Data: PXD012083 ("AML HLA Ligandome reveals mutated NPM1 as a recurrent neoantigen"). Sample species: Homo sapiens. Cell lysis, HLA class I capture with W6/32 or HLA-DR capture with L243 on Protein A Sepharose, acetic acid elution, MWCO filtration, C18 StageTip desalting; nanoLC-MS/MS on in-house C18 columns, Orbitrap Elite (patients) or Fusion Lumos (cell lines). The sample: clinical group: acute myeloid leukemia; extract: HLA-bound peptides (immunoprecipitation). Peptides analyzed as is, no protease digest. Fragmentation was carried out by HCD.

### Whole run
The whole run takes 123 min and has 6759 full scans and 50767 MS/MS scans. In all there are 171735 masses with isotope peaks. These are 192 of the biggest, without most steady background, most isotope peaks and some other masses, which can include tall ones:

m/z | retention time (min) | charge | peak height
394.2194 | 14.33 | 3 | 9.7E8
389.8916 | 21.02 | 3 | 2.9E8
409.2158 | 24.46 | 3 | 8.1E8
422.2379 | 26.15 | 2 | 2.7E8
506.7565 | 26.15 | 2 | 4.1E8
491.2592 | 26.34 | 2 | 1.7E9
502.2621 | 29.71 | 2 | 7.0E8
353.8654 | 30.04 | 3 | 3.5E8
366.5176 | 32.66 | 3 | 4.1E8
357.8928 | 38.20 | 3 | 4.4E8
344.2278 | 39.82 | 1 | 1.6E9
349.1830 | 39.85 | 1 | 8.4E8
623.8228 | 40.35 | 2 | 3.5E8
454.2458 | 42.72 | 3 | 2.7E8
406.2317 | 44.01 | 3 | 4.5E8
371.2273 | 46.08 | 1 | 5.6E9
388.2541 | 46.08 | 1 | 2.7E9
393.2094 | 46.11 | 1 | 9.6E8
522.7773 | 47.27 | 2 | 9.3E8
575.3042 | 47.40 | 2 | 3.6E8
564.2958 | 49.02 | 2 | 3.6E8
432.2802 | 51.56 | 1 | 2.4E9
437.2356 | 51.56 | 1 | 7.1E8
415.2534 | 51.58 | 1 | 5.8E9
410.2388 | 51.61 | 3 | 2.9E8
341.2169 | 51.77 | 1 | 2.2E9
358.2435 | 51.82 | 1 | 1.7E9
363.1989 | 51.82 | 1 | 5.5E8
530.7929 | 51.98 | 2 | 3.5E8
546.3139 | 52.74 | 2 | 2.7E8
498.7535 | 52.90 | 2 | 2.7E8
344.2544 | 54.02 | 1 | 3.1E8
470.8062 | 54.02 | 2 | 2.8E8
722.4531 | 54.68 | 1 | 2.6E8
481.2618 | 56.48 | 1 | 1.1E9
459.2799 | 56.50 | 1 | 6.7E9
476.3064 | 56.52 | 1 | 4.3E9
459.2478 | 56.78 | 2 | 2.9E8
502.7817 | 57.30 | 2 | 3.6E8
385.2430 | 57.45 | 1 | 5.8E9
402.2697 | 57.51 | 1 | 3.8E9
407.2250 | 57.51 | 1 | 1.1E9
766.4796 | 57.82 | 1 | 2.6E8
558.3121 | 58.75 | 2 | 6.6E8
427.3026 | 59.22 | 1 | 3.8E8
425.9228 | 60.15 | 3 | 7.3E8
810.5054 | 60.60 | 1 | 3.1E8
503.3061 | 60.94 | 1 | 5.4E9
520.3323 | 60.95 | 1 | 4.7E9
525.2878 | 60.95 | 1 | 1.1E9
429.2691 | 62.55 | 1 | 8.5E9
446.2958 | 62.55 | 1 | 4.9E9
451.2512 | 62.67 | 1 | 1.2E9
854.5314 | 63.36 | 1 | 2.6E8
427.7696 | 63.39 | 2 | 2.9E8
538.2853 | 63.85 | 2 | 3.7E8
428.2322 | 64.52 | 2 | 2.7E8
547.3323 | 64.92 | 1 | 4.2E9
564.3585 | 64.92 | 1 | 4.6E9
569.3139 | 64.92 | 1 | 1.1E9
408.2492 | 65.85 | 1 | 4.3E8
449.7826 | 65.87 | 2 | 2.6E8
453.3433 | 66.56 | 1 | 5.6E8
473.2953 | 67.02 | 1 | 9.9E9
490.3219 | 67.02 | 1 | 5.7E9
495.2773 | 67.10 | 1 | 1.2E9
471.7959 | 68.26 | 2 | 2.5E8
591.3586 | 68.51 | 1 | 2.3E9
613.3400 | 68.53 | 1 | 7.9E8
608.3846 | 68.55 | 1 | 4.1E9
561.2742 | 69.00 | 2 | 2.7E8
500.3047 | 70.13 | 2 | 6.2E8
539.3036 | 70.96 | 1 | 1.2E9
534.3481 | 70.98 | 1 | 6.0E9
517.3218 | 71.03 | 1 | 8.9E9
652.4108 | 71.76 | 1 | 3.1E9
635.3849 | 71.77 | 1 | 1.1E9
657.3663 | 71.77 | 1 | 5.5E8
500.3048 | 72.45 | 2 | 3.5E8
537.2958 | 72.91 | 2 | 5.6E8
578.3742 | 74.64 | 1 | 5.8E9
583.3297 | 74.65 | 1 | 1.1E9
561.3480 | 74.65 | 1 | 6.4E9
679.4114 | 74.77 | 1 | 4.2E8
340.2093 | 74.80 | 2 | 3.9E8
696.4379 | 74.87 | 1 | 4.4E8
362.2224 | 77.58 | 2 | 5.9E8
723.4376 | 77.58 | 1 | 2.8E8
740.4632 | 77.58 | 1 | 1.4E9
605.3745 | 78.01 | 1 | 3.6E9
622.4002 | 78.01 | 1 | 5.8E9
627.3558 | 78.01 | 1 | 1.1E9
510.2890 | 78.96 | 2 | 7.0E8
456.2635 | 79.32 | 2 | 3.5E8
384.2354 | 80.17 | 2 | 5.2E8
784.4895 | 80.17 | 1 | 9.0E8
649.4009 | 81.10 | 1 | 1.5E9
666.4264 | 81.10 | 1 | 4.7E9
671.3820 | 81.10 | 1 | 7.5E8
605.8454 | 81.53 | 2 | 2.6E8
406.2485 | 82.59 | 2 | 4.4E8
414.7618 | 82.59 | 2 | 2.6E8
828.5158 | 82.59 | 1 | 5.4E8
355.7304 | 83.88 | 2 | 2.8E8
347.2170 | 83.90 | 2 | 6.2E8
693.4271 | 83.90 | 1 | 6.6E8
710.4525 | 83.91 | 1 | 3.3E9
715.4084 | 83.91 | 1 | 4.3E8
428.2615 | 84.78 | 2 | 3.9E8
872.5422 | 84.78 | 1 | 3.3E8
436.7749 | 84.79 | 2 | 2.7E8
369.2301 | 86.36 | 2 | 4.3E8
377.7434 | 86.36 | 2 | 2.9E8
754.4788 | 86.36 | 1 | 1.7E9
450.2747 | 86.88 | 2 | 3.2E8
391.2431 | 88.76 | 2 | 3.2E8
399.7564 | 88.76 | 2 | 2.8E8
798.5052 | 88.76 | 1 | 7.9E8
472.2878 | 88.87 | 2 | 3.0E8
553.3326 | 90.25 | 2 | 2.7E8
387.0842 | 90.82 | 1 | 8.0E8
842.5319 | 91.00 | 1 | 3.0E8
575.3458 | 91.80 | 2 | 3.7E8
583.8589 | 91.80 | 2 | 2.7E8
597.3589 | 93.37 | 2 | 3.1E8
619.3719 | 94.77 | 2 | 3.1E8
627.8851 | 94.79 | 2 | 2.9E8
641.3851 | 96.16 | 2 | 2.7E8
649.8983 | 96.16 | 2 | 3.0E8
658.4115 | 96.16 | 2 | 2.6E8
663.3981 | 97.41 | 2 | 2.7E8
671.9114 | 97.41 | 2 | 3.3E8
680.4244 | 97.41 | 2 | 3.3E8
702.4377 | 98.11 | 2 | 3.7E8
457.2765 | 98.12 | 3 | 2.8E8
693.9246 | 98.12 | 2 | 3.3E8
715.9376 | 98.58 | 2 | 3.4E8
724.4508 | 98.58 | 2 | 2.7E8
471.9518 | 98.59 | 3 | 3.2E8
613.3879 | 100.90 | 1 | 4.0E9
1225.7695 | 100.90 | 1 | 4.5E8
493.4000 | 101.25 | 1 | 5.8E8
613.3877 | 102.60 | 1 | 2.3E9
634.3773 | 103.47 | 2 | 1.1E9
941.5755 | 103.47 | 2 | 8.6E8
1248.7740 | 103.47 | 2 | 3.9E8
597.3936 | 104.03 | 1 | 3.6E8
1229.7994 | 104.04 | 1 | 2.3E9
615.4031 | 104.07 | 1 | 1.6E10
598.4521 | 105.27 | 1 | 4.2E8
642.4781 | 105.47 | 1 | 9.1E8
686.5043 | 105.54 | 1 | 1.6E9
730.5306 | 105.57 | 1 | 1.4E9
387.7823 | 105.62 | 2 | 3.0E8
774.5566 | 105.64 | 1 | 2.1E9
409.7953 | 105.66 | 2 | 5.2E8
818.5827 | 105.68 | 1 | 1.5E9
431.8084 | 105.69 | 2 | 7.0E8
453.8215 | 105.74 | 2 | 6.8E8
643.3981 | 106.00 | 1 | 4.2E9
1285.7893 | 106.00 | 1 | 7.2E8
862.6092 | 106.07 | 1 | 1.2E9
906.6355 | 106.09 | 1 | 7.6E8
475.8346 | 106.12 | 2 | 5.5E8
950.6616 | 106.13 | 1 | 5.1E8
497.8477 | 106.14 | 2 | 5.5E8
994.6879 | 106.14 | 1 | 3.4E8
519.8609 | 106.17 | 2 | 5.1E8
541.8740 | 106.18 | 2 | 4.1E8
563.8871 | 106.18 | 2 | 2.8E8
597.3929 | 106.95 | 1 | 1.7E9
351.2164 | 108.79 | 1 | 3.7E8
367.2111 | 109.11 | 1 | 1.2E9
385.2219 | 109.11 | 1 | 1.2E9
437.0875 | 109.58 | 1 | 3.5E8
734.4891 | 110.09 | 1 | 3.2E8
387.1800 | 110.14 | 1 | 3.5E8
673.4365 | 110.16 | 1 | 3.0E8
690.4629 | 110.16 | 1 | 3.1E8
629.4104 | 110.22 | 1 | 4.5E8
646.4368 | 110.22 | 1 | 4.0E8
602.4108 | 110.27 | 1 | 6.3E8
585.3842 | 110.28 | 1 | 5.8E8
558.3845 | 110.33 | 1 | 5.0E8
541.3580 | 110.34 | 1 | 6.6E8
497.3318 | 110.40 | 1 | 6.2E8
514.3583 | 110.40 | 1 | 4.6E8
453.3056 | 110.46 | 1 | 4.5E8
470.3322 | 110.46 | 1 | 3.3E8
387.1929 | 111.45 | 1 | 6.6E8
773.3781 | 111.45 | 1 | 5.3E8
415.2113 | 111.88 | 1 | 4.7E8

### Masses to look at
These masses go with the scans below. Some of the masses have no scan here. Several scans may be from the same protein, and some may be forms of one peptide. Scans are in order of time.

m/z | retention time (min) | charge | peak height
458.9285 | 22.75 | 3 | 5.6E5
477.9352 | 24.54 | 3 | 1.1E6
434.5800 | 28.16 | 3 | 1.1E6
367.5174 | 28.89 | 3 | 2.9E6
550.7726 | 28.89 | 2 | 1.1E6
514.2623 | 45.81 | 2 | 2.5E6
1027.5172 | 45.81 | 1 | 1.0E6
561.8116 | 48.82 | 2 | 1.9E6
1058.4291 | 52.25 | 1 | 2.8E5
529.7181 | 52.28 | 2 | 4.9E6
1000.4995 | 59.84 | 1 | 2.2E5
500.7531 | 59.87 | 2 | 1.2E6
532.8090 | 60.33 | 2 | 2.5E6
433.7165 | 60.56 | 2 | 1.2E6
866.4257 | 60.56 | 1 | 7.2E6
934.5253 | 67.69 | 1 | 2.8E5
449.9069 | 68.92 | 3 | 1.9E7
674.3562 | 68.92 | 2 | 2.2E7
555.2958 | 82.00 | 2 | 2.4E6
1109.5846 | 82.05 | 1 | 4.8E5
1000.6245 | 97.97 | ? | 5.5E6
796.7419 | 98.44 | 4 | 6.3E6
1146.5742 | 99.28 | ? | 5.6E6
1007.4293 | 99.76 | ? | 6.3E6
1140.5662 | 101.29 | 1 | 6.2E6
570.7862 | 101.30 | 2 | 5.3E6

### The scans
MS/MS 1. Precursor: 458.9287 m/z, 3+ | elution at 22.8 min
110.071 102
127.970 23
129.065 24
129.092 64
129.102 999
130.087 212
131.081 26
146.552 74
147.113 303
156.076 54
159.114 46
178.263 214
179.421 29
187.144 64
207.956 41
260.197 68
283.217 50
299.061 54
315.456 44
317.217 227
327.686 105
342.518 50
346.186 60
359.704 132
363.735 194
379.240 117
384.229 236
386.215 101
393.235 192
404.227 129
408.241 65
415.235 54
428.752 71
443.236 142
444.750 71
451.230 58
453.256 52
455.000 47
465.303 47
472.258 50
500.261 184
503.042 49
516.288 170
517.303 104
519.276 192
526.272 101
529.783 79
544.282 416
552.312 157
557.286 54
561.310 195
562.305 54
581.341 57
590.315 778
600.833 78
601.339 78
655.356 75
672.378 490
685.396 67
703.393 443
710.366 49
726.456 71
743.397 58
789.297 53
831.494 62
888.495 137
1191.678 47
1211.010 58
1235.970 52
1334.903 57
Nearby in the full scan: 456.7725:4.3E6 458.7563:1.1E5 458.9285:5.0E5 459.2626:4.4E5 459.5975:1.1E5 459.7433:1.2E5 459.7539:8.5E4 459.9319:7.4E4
Top hit: RTQGTKIASDGLK
Estimated probability: 99%
What each peak is: 129.102 y1-H2O | 130.087 y1-NH3 | 147.113 y1 | 159.114 y3(2+) | 260.197 y2 | 317.217 y3 | 327.686 b6-H2O(2+) | 384.229 b7-H2O(2+) | 386.215 b3 | 393.235 b7(2+) | 428.752 b8(2+) | 443.236 b4 | 453.256 precursor-NH3(3+) | 516.288 a5 | 519.276 y5 | 526.272 b5-H2O | 529.783 b10(2+) | 544.282 b5 | 590.315 y6 | 600.833 y12-H2O(2+) | 601.339 y12-H2O(2+)+i | 655.356 b6-NH3 | 672.378 b6 | 703.393 y7 | 831.494 y8

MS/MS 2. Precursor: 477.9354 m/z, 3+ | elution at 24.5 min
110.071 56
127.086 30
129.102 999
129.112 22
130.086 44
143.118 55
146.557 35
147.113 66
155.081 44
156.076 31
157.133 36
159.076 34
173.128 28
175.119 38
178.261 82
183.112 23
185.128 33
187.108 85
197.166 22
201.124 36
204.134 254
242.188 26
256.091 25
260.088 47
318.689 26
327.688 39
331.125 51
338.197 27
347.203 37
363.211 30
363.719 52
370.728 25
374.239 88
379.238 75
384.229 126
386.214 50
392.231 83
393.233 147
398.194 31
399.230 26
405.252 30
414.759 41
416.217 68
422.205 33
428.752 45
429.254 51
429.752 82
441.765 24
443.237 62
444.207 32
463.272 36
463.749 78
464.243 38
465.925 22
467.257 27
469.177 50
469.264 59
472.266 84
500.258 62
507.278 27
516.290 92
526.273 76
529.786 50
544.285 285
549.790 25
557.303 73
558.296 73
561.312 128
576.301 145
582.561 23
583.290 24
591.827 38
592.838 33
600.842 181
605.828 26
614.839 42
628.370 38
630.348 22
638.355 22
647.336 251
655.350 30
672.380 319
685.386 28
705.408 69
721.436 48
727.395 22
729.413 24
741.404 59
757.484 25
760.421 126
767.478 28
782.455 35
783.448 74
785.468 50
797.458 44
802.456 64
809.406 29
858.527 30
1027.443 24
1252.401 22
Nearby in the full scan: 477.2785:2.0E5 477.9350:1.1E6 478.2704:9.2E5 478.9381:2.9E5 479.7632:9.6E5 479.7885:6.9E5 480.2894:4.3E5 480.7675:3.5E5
Compared with scan 1, the neutral mass is about 57.02 Da heavier. The peaks in common include scan 1's b3, b4, b5, b6, b7(2+), b8(2+) and b10(2+). Moved by the same mass: that scan's y1 to 204.134 (y2 here), y3 to 374.239 (y4 here), y5 to 576.301 (y6 here), y6 to 647.336 (y7 here), y7 to 760.421 (y8 here).
Top hit: RTQGTKIASDGLKG
Estimated probability: 99%
What each peak is: 129.112 a1 | 187.108 y2-NH3 | 204.134 y2 | 260.088 internal SDG | 327.688 b6-H2O(2+) | 331.125 internal ASDG | 374.239 y4 | 384.229 b7-H2O(2+) | 386.214 b3 | 393.233 b7(2+) | 428.752 b8(2+) | 443.237 b4 | 463.272 b9-H2O(2+) | 472.266 b9(2+) | 516.290 a5 | 526.273 b5-H2O | 529.786 b10(2+) | 544.285 b5 | 549.790 b11-NH3(2+) | 558.296 b11(2+) | 576.301 y6 | 605.828 b12-H2O(2+) | 614.839 b12(2+) | 638.355 y13(2+) | 647.336 y7 | 655.350 b6-NH3 | 672.380 b6 | 760.421 y8 | 785.468 b7

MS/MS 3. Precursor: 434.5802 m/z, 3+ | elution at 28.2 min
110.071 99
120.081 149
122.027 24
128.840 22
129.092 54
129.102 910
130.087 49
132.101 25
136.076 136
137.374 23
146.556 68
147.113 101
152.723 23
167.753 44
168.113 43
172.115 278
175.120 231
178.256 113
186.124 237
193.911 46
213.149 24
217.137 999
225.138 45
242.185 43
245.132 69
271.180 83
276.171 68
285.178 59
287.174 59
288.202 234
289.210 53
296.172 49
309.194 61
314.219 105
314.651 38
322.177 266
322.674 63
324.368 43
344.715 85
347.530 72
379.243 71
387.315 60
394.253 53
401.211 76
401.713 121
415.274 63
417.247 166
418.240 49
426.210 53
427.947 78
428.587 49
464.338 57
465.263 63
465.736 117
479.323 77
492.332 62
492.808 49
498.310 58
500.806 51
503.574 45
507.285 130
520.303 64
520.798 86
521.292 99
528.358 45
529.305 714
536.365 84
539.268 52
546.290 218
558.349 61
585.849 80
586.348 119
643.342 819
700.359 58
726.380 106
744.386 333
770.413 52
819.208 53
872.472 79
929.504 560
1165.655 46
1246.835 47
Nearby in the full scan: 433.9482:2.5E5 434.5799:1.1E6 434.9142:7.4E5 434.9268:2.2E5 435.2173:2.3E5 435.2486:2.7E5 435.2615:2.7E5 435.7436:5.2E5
Top hit: MIKGKTPEEIR
Estimated probability: 99%
What each peak is: 175.120 y1 | 186.124 internal KG | 217.137 a2 | 242.185 internal IK | 245.132 b2 | 271.180 y2-NH3 | 287.174 internal GKT | 288.202 y2 | 314.219 internal KGK | 322.177 y5(2+) | 417.247 y3 | 465.263 y8(2+) | 520.303 y9-H2O(2+) | 520.798 y9-NH3(2+) | 529.305 y9(2+) | 546.290 y4 | 558.349 b5 | 585.849 y10(2+) | 643.342 y5 | 726.380 y6-H2O | 744.386 y6 | 872.472 y7 | 929.504 y8

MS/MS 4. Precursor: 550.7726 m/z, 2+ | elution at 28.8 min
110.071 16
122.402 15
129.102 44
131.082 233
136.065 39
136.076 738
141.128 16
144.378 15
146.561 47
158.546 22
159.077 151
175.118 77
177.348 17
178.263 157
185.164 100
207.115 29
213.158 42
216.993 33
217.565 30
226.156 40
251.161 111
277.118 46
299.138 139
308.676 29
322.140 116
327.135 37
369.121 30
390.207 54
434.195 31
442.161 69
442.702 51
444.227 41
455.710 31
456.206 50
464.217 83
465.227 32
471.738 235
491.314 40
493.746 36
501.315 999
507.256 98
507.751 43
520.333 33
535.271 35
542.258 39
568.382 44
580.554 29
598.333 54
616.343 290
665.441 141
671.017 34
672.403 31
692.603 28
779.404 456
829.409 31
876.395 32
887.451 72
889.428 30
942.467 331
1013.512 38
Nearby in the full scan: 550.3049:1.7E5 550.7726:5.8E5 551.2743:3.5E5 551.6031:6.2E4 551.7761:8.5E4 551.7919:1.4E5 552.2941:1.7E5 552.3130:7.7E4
Top hit: SAYYDPKTR
Estimated probability: 99%
What each peak is: 131.082 a2 | 136.076 imm Y | 159.077 b2 | 175.118 y1 | 226.156 internal PK | 251.161 y4(2+) | 299.138 internal YY-CO | 308.676 y5(2+) | 322.140 b3 | 327.135 internal YY | 390.207 y6(2+) | 442.161 internal YYD | 471.738 y7(2+) | 501.315 y4 | 507.256 y8(2+) | 542.258 precursor-NH3(2+) | 598.333 y5-H2O | 616.343 y5 | 779.404 y6 | 942.467 y7 | 1013.512 y8

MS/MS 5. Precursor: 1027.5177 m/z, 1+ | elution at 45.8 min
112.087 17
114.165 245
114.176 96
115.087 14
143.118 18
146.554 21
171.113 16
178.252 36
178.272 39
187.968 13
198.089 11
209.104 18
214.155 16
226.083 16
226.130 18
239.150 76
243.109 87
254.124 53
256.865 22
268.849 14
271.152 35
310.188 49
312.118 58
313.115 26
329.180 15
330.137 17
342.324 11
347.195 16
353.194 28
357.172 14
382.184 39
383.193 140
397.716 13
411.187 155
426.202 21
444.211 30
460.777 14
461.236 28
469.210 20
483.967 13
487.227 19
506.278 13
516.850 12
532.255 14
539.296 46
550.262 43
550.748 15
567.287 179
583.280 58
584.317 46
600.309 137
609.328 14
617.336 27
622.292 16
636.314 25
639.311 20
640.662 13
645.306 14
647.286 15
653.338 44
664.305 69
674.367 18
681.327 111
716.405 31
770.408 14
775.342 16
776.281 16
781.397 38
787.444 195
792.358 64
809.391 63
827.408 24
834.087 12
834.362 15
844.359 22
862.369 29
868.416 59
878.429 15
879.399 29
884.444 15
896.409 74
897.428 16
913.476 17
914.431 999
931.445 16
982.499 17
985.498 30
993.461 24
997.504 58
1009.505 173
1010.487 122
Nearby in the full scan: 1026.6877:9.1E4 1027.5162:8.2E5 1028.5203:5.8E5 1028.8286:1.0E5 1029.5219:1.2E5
Top hit: (-17.03)-QEAVRNQSL
Estimated probability: 99%
What each peak is: 112.087 imm R-NH3 | 312.118 b3 | 329.180 y3-H2O | 347.195 y3 | 383.193 a4 | 411.187 b4 | 444.211 y4-NH3 | 461.236 y4 | 539.296 a5 | 550.262 b5-NH3 | 567.287 b5 | 600.309 y5-NH3 | 617.336 y5 | 653.338 a6 | 664.305 b6-NH3 | 681.327 b6 | 716.405 y6 | 770.408 y7-NH3 | 781.397 a7 | 787.444 y7 | 792.358 b7-NH3 | 809.391 b7 | 879.399 b8-NH3 | 896.409 b8 | 1009.505 precursor-H2O | 1010.487 precursor-NH3

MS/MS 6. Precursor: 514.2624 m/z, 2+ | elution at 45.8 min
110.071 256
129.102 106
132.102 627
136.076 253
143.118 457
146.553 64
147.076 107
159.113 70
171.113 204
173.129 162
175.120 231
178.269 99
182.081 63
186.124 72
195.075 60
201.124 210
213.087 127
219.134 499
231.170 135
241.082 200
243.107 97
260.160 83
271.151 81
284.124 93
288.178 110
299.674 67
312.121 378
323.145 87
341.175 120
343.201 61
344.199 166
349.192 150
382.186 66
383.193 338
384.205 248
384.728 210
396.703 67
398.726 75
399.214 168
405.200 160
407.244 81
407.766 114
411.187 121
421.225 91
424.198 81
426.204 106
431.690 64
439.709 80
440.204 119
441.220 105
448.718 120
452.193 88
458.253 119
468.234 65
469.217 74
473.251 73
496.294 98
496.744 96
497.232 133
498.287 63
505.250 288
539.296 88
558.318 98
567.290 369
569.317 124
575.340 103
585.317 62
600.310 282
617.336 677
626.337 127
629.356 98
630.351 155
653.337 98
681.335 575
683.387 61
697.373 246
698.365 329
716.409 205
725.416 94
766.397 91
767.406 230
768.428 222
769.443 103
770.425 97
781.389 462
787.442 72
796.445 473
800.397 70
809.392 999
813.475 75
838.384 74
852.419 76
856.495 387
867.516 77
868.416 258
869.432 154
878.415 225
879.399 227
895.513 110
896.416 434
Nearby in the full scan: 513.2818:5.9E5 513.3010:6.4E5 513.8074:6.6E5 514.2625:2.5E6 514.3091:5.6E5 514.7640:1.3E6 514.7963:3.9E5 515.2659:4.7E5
Same neutral mass as scan 5, in a different charge state and at about the same time. The peaks in common include scan 5's b4, b5, b6, b7, b8, y5, y6 and y7.
Top hit: (-17.03)-QEAVRNQSL
Estimated probability: 99%
What each peak is: 132.102 y1 | 143.118 internal AV-CO | 171.113 internal AV | 201.124 y2-H2O | 213.087 a2 | 219.134 y2 | 241.082 b2 | 243.107 internal NQ | 271.151 internal RN | 284.124 a3 | 312.121 b3 | 341.175 b6(2+) | 383.193 a4 | 399.214 internal RNQ | 405.200 b7(2+) | 411.187 b4 | 439.709 b8-H2O(2+) | 440.204 b8-NH3(2+) | 448.718 b8(2+) | 505.250 precursor-H2O(2+) | 539.296 a5 | 567.290 b5 | 600.310 y5-NH3 | 617.336 y5 | 653.337 a6 | 681.335 b6 | 716.409 y6 | 769.443 y7-H2O | 770.425 y7-NH3 | 787.442 y7 | 809.392 b7 | 878.415 b8-H2O | 879.399 b8-NH3 | 896.416 b8

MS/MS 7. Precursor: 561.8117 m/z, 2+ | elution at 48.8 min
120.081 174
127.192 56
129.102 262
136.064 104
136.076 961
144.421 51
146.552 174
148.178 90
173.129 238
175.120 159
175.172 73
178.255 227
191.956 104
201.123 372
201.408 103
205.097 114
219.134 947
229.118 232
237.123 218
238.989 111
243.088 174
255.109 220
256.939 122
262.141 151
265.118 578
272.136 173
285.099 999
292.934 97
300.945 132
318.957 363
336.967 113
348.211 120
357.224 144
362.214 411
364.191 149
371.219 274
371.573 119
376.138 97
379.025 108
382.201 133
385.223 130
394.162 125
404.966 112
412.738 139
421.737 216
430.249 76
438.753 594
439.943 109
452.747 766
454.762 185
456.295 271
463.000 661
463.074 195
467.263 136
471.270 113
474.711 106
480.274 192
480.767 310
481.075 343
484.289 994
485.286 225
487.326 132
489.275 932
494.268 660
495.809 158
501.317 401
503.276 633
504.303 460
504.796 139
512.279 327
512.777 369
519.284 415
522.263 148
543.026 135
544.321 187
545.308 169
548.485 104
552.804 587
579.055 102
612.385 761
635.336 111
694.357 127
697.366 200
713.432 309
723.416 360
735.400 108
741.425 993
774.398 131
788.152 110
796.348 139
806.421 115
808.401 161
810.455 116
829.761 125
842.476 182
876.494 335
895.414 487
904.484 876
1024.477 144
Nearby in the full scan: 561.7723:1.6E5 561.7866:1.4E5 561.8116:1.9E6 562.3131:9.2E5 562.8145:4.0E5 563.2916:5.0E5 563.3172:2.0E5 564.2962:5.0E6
Top hit: DRLVKEYTV
Estimated probability: 99%
What each peak is: 136.076 imm Y | 201.123 y2-H2O | 219.134 y2 | 237.123 internal YT-CO | 255.109 b2-NH3 | 265.118 internal YT | 272.136 b2 | 357.224 a3 | 362.214 b6-H2O(2+) | 364.191 y3-H2O | 371.219 b6(2+) | 382.201 y3 | 385.223 b3 | 394.162 internal EYT | 452.747 b7(2+) | 456.295 a4 | 467.263 b4-NH3 | 484.289 b4 | 494.268 b8-H2O(2+) | 503.276 b8(2+) | 504.303 y8(2+) | 552.804 precursor-H2O(2+) | 612.385 b5 | 713.432 a6 | 723.416 b6-H2O | 741.425 b6 | 876.494 a7 | 904.484 b7

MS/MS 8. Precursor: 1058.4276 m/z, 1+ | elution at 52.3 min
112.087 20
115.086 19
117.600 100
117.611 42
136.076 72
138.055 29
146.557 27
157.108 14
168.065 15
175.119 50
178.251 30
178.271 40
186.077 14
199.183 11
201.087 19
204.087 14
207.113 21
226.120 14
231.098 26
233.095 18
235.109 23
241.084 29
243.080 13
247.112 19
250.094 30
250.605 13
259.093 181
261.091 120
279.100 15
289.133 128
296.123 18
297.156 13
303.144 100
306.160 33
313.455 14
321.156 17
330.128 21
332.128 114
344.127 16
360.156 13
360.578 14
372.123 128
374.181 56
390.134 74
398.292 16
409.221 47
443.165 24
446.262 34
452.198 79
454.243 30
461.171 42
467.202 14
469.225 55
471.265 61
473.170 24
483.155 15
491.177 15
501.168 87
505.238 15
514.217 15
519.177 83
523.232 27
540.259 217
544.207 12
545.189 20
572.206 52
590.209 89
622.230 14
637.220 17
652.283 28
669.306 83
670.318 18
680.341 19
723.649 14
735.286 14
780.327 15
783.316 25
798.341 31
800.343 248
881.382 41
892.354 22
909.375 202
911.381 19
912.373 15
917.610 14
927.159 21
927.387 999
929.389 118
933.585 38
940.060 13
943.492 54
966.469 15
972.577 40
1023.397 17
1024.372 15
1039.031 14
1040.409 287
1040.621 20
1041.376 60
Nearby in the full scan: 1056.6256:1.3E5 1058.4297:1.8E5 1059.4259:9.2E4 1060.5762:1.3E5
Top hit: EEMEAYRM
Estimated probability: 99%
What each peak is: 112.087 imm R-NH3 | 136.076 imm Y | 231.098 a2 | 259.093 b2 | 306.160 y2 | 332.128 internal MEA | 390.134 b3 | 461.171 internal EMEA | 469.225 y3 | 491.177 a4 | 501.168 b4-H2O | 519.177 b4 | 523.232 y4-NH3 | 540.259 y4 | 572.206 b5-H2O | 590.209 b5 | 652.283 y5-NH3 | 669.306 y5 | 783.316 y6-NH3 | 800.343 y6 | 881.382 a7 | 892.354 b7-NH3 | 909.375 b7 | 911.381 y7-H2O | 912.373 y7-NH3 | 929.389 y7 | 1040.409 precursor-H2O

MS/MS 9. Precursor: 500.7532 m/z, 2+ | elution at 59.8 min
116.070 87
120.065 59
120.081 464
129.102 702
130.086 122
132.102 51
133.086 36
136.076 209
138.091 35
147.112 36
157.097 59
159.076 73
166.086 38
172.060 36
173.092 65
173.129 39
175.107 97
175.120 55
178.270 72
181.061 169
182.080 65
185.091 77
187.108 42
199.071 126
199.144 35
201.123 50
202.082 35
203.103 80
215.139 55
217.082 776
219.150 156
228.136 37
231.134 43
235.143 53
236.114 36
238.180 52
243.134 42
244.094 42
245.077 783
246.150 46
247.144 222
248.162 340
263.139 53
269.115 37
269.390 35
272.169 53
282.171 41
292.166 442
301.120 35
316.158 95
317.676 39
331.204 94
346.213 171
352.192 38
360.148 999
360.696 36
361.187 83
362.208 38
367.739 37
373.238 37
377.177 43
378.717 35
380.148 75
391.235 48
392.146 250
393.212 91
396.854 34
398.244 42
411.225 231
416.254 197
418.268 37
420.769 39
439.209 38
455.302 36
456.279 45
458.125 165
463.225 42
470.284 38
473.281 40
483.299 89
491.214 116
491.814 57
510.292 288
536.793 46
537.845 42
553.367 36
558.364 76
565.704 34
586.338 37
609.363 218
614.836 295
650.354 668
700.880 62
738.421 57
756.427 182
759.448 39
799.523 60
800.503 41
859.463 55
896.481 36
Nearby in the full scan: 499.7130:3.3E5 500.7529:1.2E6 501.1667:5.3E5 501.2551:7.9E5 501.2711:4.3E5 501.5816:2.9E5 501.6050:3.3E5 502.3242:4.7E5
Top hit: DEFVVYKT
Estimated probability: 99%
What each peak is: 120.065 y1 | 120.081 imm F | 136.076 imm Y | 217.082 a2 | 231.134 y2-NH3 | 245.077 b2 | 248.162 y2 | 346.213 internal FVV | 362.208 internal VVY | 378.717 y6(2+) | 391.235 internal VYK | 392.146 b3 | 393.212 y3-H2O | 411.225 y3 | 491.214 b4 | 510.292 y4 | 609.363 y5 | 738.421 y6-H2O | 756.427 y6

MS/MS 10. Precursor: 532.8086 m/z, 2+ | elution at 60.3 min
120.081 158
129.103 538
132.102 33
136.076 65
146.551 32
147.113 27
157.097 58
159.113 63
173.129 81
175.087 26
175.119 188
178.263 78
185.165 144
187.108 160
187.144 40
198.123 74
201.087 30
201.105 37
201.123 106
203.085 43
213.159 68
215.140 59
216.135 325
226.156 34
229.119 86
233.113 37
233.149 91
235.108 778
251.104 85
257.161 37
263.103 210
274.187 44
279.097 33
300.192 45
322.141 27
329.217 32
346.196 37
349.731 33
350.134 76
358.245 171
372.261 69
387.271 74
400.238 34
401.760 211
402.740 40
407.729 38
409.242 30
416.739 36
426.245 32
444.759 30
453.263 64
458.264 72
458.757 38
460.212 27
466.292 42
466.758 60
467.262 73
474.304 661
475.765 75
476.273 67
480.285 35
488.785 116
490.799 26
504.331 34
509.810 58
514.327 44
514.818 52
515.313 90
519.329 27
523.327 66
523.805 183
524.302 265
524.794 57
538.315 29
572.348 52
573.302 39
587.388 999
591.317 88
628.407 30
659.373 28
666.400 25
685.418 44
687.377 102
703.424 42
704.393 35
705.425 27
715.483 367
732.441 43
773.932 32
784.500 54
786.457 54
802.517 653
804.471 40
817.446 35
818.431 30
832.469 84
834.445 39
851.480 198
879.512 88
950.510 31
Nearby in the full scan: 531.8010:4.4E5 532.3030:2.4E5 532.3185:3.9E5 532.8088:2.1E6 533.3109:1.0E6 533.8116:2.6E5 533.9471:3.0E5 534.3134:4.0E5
Top hit: DFSKISIVR
Estimated probability: 99%
What each peak is: 120.081 imm F | 173.129 internal IS-CO | 175.119 y1 | 185.165 internal IV-CO | 198.123 internal SK-H2O | 201.123 internal IS | 213.159 internal IV | 216.135 internal SK | 235.108 a2 | 257.161 y2-NH3 | 263.103 b2 | 274.187 y2 | 300.192 internal SIV | 322.141 a3 | 329.217 internal SKI | 349.731 y6-NH3(2+) | 350.134 b3 | 358.245 y6(2+) | 387.271 y3 | 401.760 y7(2+) | 466.292 y8-H2O(2+) | 474.304 y4 | 523.805 precursor-H2O(2+) | 573.302 b5-H2O | 587.388 y5 | 591.317 b5 | 715.483 y6 | 784.500 y7-H2O | 802.517 y7

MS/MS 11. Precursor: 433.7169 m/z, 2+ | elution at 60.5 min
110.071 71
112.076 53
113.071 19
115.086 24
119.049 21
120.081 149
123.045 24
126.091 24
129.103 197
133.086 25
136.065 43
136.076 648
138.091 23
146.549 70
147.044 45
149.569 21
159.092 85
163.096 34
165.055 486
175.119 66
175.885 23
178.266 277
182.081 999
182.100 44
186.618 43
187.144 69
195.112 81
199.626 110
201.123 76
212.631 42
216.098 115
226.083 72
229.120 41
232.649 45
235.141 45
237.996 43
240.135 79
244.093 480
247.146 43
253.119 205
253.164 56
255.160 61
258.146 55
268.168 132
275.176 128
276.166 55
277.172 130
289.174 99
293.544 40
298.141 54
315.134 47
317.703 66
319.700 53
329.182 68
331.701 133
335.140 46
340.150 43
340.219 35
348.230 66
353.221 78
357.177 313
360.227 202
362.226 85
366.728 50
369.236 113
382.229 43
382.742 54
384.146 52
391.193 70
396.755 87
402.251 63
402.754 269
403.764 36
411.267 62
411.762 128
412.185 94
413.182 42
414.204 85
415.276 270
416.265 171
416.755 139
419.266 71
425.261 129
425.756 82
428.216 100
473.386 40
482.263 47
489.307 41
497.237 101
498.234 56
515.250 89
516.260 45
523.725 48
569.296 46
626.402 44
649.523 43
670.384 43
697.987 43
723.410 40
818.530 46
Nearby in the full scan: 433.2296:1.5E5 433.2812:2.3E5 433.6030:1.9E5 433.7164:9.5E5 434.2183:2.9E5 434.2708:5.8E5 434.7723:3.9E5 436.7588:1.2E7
Top hit: NEIASVAY
Estimated probability: 99%
What each peak is: 136.076 imm Y | 182.081 y1 | 216.098 a2 | 226.083 b2-H2O | 240.135 internal ASV-H2O | 244.093 b2 | 253.119 y2 | 258.146 internal ASV | 329.182 a3 | 340.150 b3-NH3 | 357.177 b3 | 428.216 b4 | 497.237 b5-H2O | 515.250 b5

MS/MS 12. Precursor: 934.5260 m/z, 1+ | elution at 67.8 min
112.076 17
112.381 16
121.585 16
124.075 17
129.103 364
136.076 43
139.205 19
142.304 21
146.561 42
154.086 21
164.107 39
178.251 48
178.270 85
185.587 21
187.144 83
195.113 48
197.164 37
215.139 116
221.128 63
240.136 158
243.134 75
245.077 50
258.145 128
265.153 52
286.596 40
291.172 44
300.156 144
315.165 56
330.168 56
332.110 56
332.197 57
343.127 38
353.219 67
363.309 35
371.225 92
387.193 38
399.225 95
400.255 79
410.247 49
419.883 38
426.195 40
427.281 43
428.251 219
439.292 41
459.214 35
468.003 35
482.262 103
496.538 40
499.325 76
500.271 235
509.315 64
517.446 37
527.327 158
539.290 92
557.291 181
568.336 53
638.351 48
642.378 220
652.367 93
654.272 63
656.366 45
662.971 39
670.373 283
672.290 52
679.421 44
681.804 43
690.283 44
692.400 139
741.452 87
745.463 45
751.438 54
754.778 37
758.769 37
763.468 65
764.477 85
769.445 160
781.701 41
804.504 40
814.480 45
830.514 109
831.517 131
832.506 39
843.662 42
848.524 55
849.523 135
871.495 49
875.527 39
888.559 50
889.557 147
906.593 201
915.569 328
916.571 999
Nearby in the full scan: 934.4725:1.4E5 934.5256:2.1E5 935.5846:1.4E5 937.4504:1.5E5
Top hit: LEKEGIVF
Estimated probability: 98%
What each peak is: 215.139 a2 | 243.134 b2 | 265.153 y2 | 300.156 internal EGI | 315.165 internal KEG | 371.225 b3 | 399.225 internal EGIV | 428.251 internal KEGI | 482.262 b4-H2O | 500.271 b4 | 539.290 b5-H2O | 557.291 b5 | 642.378 a6 | 652.367 b6-H2O | 670.373 b6 | 692.400 y6 | 741.452 a7 | 751.438 b7-H2O | 769.445 b7

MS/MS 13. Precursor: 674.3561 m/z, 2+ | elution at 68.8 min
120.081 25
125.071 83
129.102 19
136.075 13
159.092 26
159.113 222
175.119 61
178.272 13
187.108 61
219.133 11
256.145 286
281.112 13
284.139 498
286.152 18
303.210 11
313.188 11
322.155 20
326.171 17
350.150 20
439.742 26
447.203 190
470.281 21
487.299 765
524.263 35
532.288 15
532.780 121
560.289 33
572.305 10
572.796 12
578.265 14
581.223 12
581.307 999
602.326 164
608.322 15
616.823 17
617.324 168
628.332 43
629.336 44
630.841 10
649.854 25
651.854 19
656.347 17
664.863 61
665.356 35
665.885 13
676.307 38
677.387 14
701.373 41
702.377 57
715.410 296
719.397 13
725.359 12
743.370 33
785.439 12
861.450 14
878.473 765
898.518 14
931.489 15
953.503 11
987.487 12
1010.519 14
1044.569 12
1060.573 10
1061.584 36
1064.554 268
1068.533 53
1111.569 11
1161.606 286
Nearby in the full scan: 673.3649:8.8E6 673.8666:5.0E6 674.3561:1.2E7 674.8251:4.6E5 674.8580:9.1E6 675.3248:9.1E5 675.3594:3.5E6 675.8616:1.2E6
Top hit: SVPWYIDPSKR
Estimated probability: 99%
What each peak is: 136.075 imm Y | 159.092 imm W | 159.113 a2 | 175.119 y1 | 187.108 b2 | 256.145 internal PW-CO | 284.139 internal PW | 303.210 y2 | 313.188 internal PSK | 322.155 internal WY-CO | 326.171 internal IDP | 350.150 internal WY | 439.742 y7(2+) | 447.203 internal PWY | 487.299 y4 | 524.263 y8-NH3(2+) | 532.780 y8(2+) | 560.289 internal PWYI | 572.305 y9-H2O(2+) | 572.796 y9-NH3(2+) | 578.265 internal WYID | 581.307 y9(2+) | 602.326 y5 | 630.841 y10(2+) | 665.356 precursor-H2O(2+) | 715.410 y6 | 861.450 y7-NH3 | 878.473 y7 | 1064.554 y8 | 1161.606 y9

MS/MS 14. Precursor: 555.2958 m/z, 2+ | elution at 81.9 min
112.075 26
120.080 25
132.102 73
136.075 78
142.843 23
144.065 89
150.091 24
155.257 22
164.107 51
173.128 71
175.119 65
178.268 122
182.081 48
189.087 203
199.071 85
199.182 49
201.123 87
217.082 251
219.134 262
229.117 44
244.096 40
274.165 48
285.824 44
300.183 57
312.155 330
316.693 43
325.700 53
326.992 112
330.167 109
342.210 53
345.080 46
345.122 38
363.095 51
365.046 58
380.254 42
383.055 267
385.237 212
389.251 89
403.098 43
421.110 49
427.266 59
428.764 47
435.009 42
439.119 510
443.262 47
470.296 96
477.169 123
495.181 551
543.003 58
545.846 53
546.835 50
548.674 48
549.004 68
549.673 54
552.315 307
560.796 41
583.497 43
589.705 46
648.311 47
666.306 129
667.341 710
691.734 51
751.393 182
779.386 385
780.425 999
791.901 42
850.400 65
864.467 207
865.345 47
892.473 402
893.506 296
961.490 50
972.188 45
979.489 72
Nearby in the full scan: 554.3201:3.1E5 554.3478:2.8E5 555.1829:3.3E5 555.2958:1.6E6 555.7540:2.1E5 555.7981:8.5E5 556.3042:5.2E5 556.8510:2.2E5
Top hit: DTILDYTLR
Estimated probability: 98%
What each peak is: 136.075 imm Y | 175.119 y1 | 189.087 a2 | 199.071 b2-H2O | 217.082 b2 | 312.155 b3-H2O | 330.167 b3 | 389.251 y3 | 552.315 y4 | 667.341 y5 | 780.425 y6 | 893.506 y7

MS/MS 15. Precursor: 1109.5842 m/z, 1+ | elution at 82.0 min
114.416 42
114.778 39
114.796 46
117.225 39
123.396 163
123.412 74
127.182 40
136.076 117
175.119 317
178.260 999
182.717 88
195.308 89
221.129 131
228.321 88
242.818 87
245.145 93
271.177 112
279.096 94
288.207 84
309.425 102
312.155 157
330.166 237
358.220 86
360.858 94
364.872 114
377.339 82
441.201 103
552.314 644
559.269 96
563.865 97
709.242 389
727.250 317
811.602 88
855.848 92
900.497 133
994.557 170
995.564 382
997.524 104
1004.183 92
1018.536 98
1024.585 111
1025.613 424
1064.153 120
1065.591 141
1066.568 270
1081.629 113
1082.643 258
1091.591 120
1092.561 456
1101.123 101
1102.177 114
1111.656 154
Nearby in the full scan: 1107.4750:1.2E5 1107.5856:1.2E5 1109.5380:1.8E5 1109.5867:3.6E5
Same neutral mass as scan 14, in a different charge state and at about the same time. Recurring here: scan 14's b3, y1 and y4.
Top hit: DTILDYTLR
Estimated probability: 95%
What each peak is: 136.076 imm Y | 175.119 y1 | 288.207 y2 | 330.166 b3 | 552.314 y4 | 994.557 y8 | 1092.561 precursor-NH3

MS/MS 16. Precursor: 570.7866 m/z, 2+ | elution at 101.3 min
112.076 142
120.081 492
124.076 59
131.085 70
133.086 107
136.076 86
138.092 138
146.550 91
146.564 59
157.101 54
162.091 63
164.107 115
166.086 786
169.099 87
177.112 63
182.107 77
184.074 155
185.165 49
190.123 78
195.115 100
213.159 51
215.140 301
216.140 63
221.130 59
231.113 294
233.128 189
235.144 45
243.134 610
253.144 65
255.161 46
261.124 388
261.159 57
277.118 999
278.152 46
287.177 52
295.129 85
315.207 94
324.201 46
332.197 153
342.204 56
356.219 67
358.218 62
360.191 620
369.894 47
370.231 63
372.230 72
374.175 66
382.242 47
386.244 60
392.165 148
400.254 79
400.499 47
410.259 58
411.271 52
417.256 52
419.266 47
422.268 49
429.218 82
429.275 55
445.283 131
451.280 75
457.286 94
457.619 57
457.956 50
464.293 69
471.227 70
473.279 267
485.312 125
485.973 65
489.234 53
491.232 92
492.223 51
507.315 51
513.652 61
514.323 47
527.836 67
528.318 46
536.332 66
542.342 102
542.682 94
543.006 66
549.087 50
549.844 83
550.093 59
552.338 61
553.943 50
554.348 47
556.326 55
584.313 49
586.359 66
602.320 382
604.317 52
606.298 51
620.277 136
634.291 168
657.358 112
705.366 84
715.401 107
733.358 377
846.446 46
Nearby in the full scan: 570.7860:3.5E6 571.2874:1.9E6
Top hit: IEMPYVIEF
Estimated probability: 99%
What each peak is: 120.081 imm F | 136.076 imm Y | 166.086 y1 | 215.140 a2 | 243.134 b2 | 277.118 y2-H2O | 295.129 y2 | 342.204 internal VIE | 360.191 internal PYV | 374.175 b3 | 392.165 internal MPY | 471.227 b4 | 473.279 internal PYVI | 491.232 internal MPYV | 602.320 internal PYVIE | 606.298 a5 | 634.291 b5 | 705.366 a6 | 733.358 b6 | 846.446 b7

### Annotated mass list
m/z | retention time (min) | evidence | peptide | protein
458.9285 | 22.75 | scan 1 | RTQGTKIASDGLK | RPS3A
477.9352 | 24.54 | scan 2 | RTQGTKIASDGLKG | RPS3A
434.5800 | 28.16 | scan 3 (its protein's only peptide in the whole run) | MIKGKTPEEIR | SKP1 (rests on one peptide)
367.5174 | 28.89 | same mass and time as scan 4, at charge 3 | SAYYDPKTR | SLU7
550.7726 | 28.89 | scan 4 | SAYYDPKTR | SLU7
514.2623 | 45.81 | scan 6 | (-17.03)-QEAVRNQSL | PARP4
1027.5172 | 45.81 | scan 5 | (-17.03)-QEAVRNQSL | PARP4
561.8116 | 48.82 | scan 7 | DRLVKEYTV | HAUS4
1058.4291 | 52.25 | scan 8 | EEMEAYRM | SLU7
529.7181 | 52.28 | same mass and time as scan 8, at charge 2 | EEMEAYRM | SLU7
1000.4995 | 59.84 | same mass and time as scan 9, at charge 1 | DEFVVYKT | PARP4
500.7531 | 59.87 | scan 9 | DEFVVYKT | PARP4
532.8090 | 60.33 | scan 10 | DFSKISIVR | TACC1
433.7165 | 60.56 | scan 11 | NEIASVAY | EIF3D
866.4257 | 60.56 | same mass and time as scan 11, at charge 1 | NEIASVAY | EIF3D
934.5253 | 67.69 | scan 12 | LEKEGIVF | PARP4
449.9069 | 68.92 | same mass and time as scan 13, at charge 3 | SVPWYIDPSKR | SLU7
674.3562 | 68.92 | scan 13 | SVPWYIDPSKR | SLU7
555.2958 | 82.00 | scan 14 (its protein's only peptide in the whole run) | DTILDYTLR | NUDT1 (rests on one peptide)
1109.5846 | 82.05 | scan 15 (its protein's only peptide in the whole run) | DTILDYTLR | NUDT1 (rests on one peptide)
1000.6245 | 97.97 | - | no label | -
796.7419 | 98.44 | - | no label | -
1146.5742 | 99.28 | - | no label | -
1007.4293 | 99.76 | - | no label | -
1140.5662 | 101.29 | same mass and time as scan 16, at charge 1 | IEMPYVIEF | PARP4
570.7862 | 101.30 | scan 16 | IEMPYVIEF | PARP4

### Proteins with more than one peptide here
- Scans 1 and 2: 2 peptides of Small ribosomal subunit protein eS1 (RPS3A, P61247). These scans cover residues 51-64 of its 264 residues.
- Scans 4, 8 and 13: 3 peptides of Pre-mRNA-splicing factor SLU7 (SLU7, O95391). These scans cover residues 69-79, 282-290 and 564-571 of its 586 residues.
- Scans 5, 6, 9, 12 and 16: 4 peptides of Protein mono-ADP-ribosyltransferase PARP4 (PARP4, Q9UKK3). These scans cover residues 546-553, 789-797, 1216-1224 and 1640-1647 of its 1724 residues.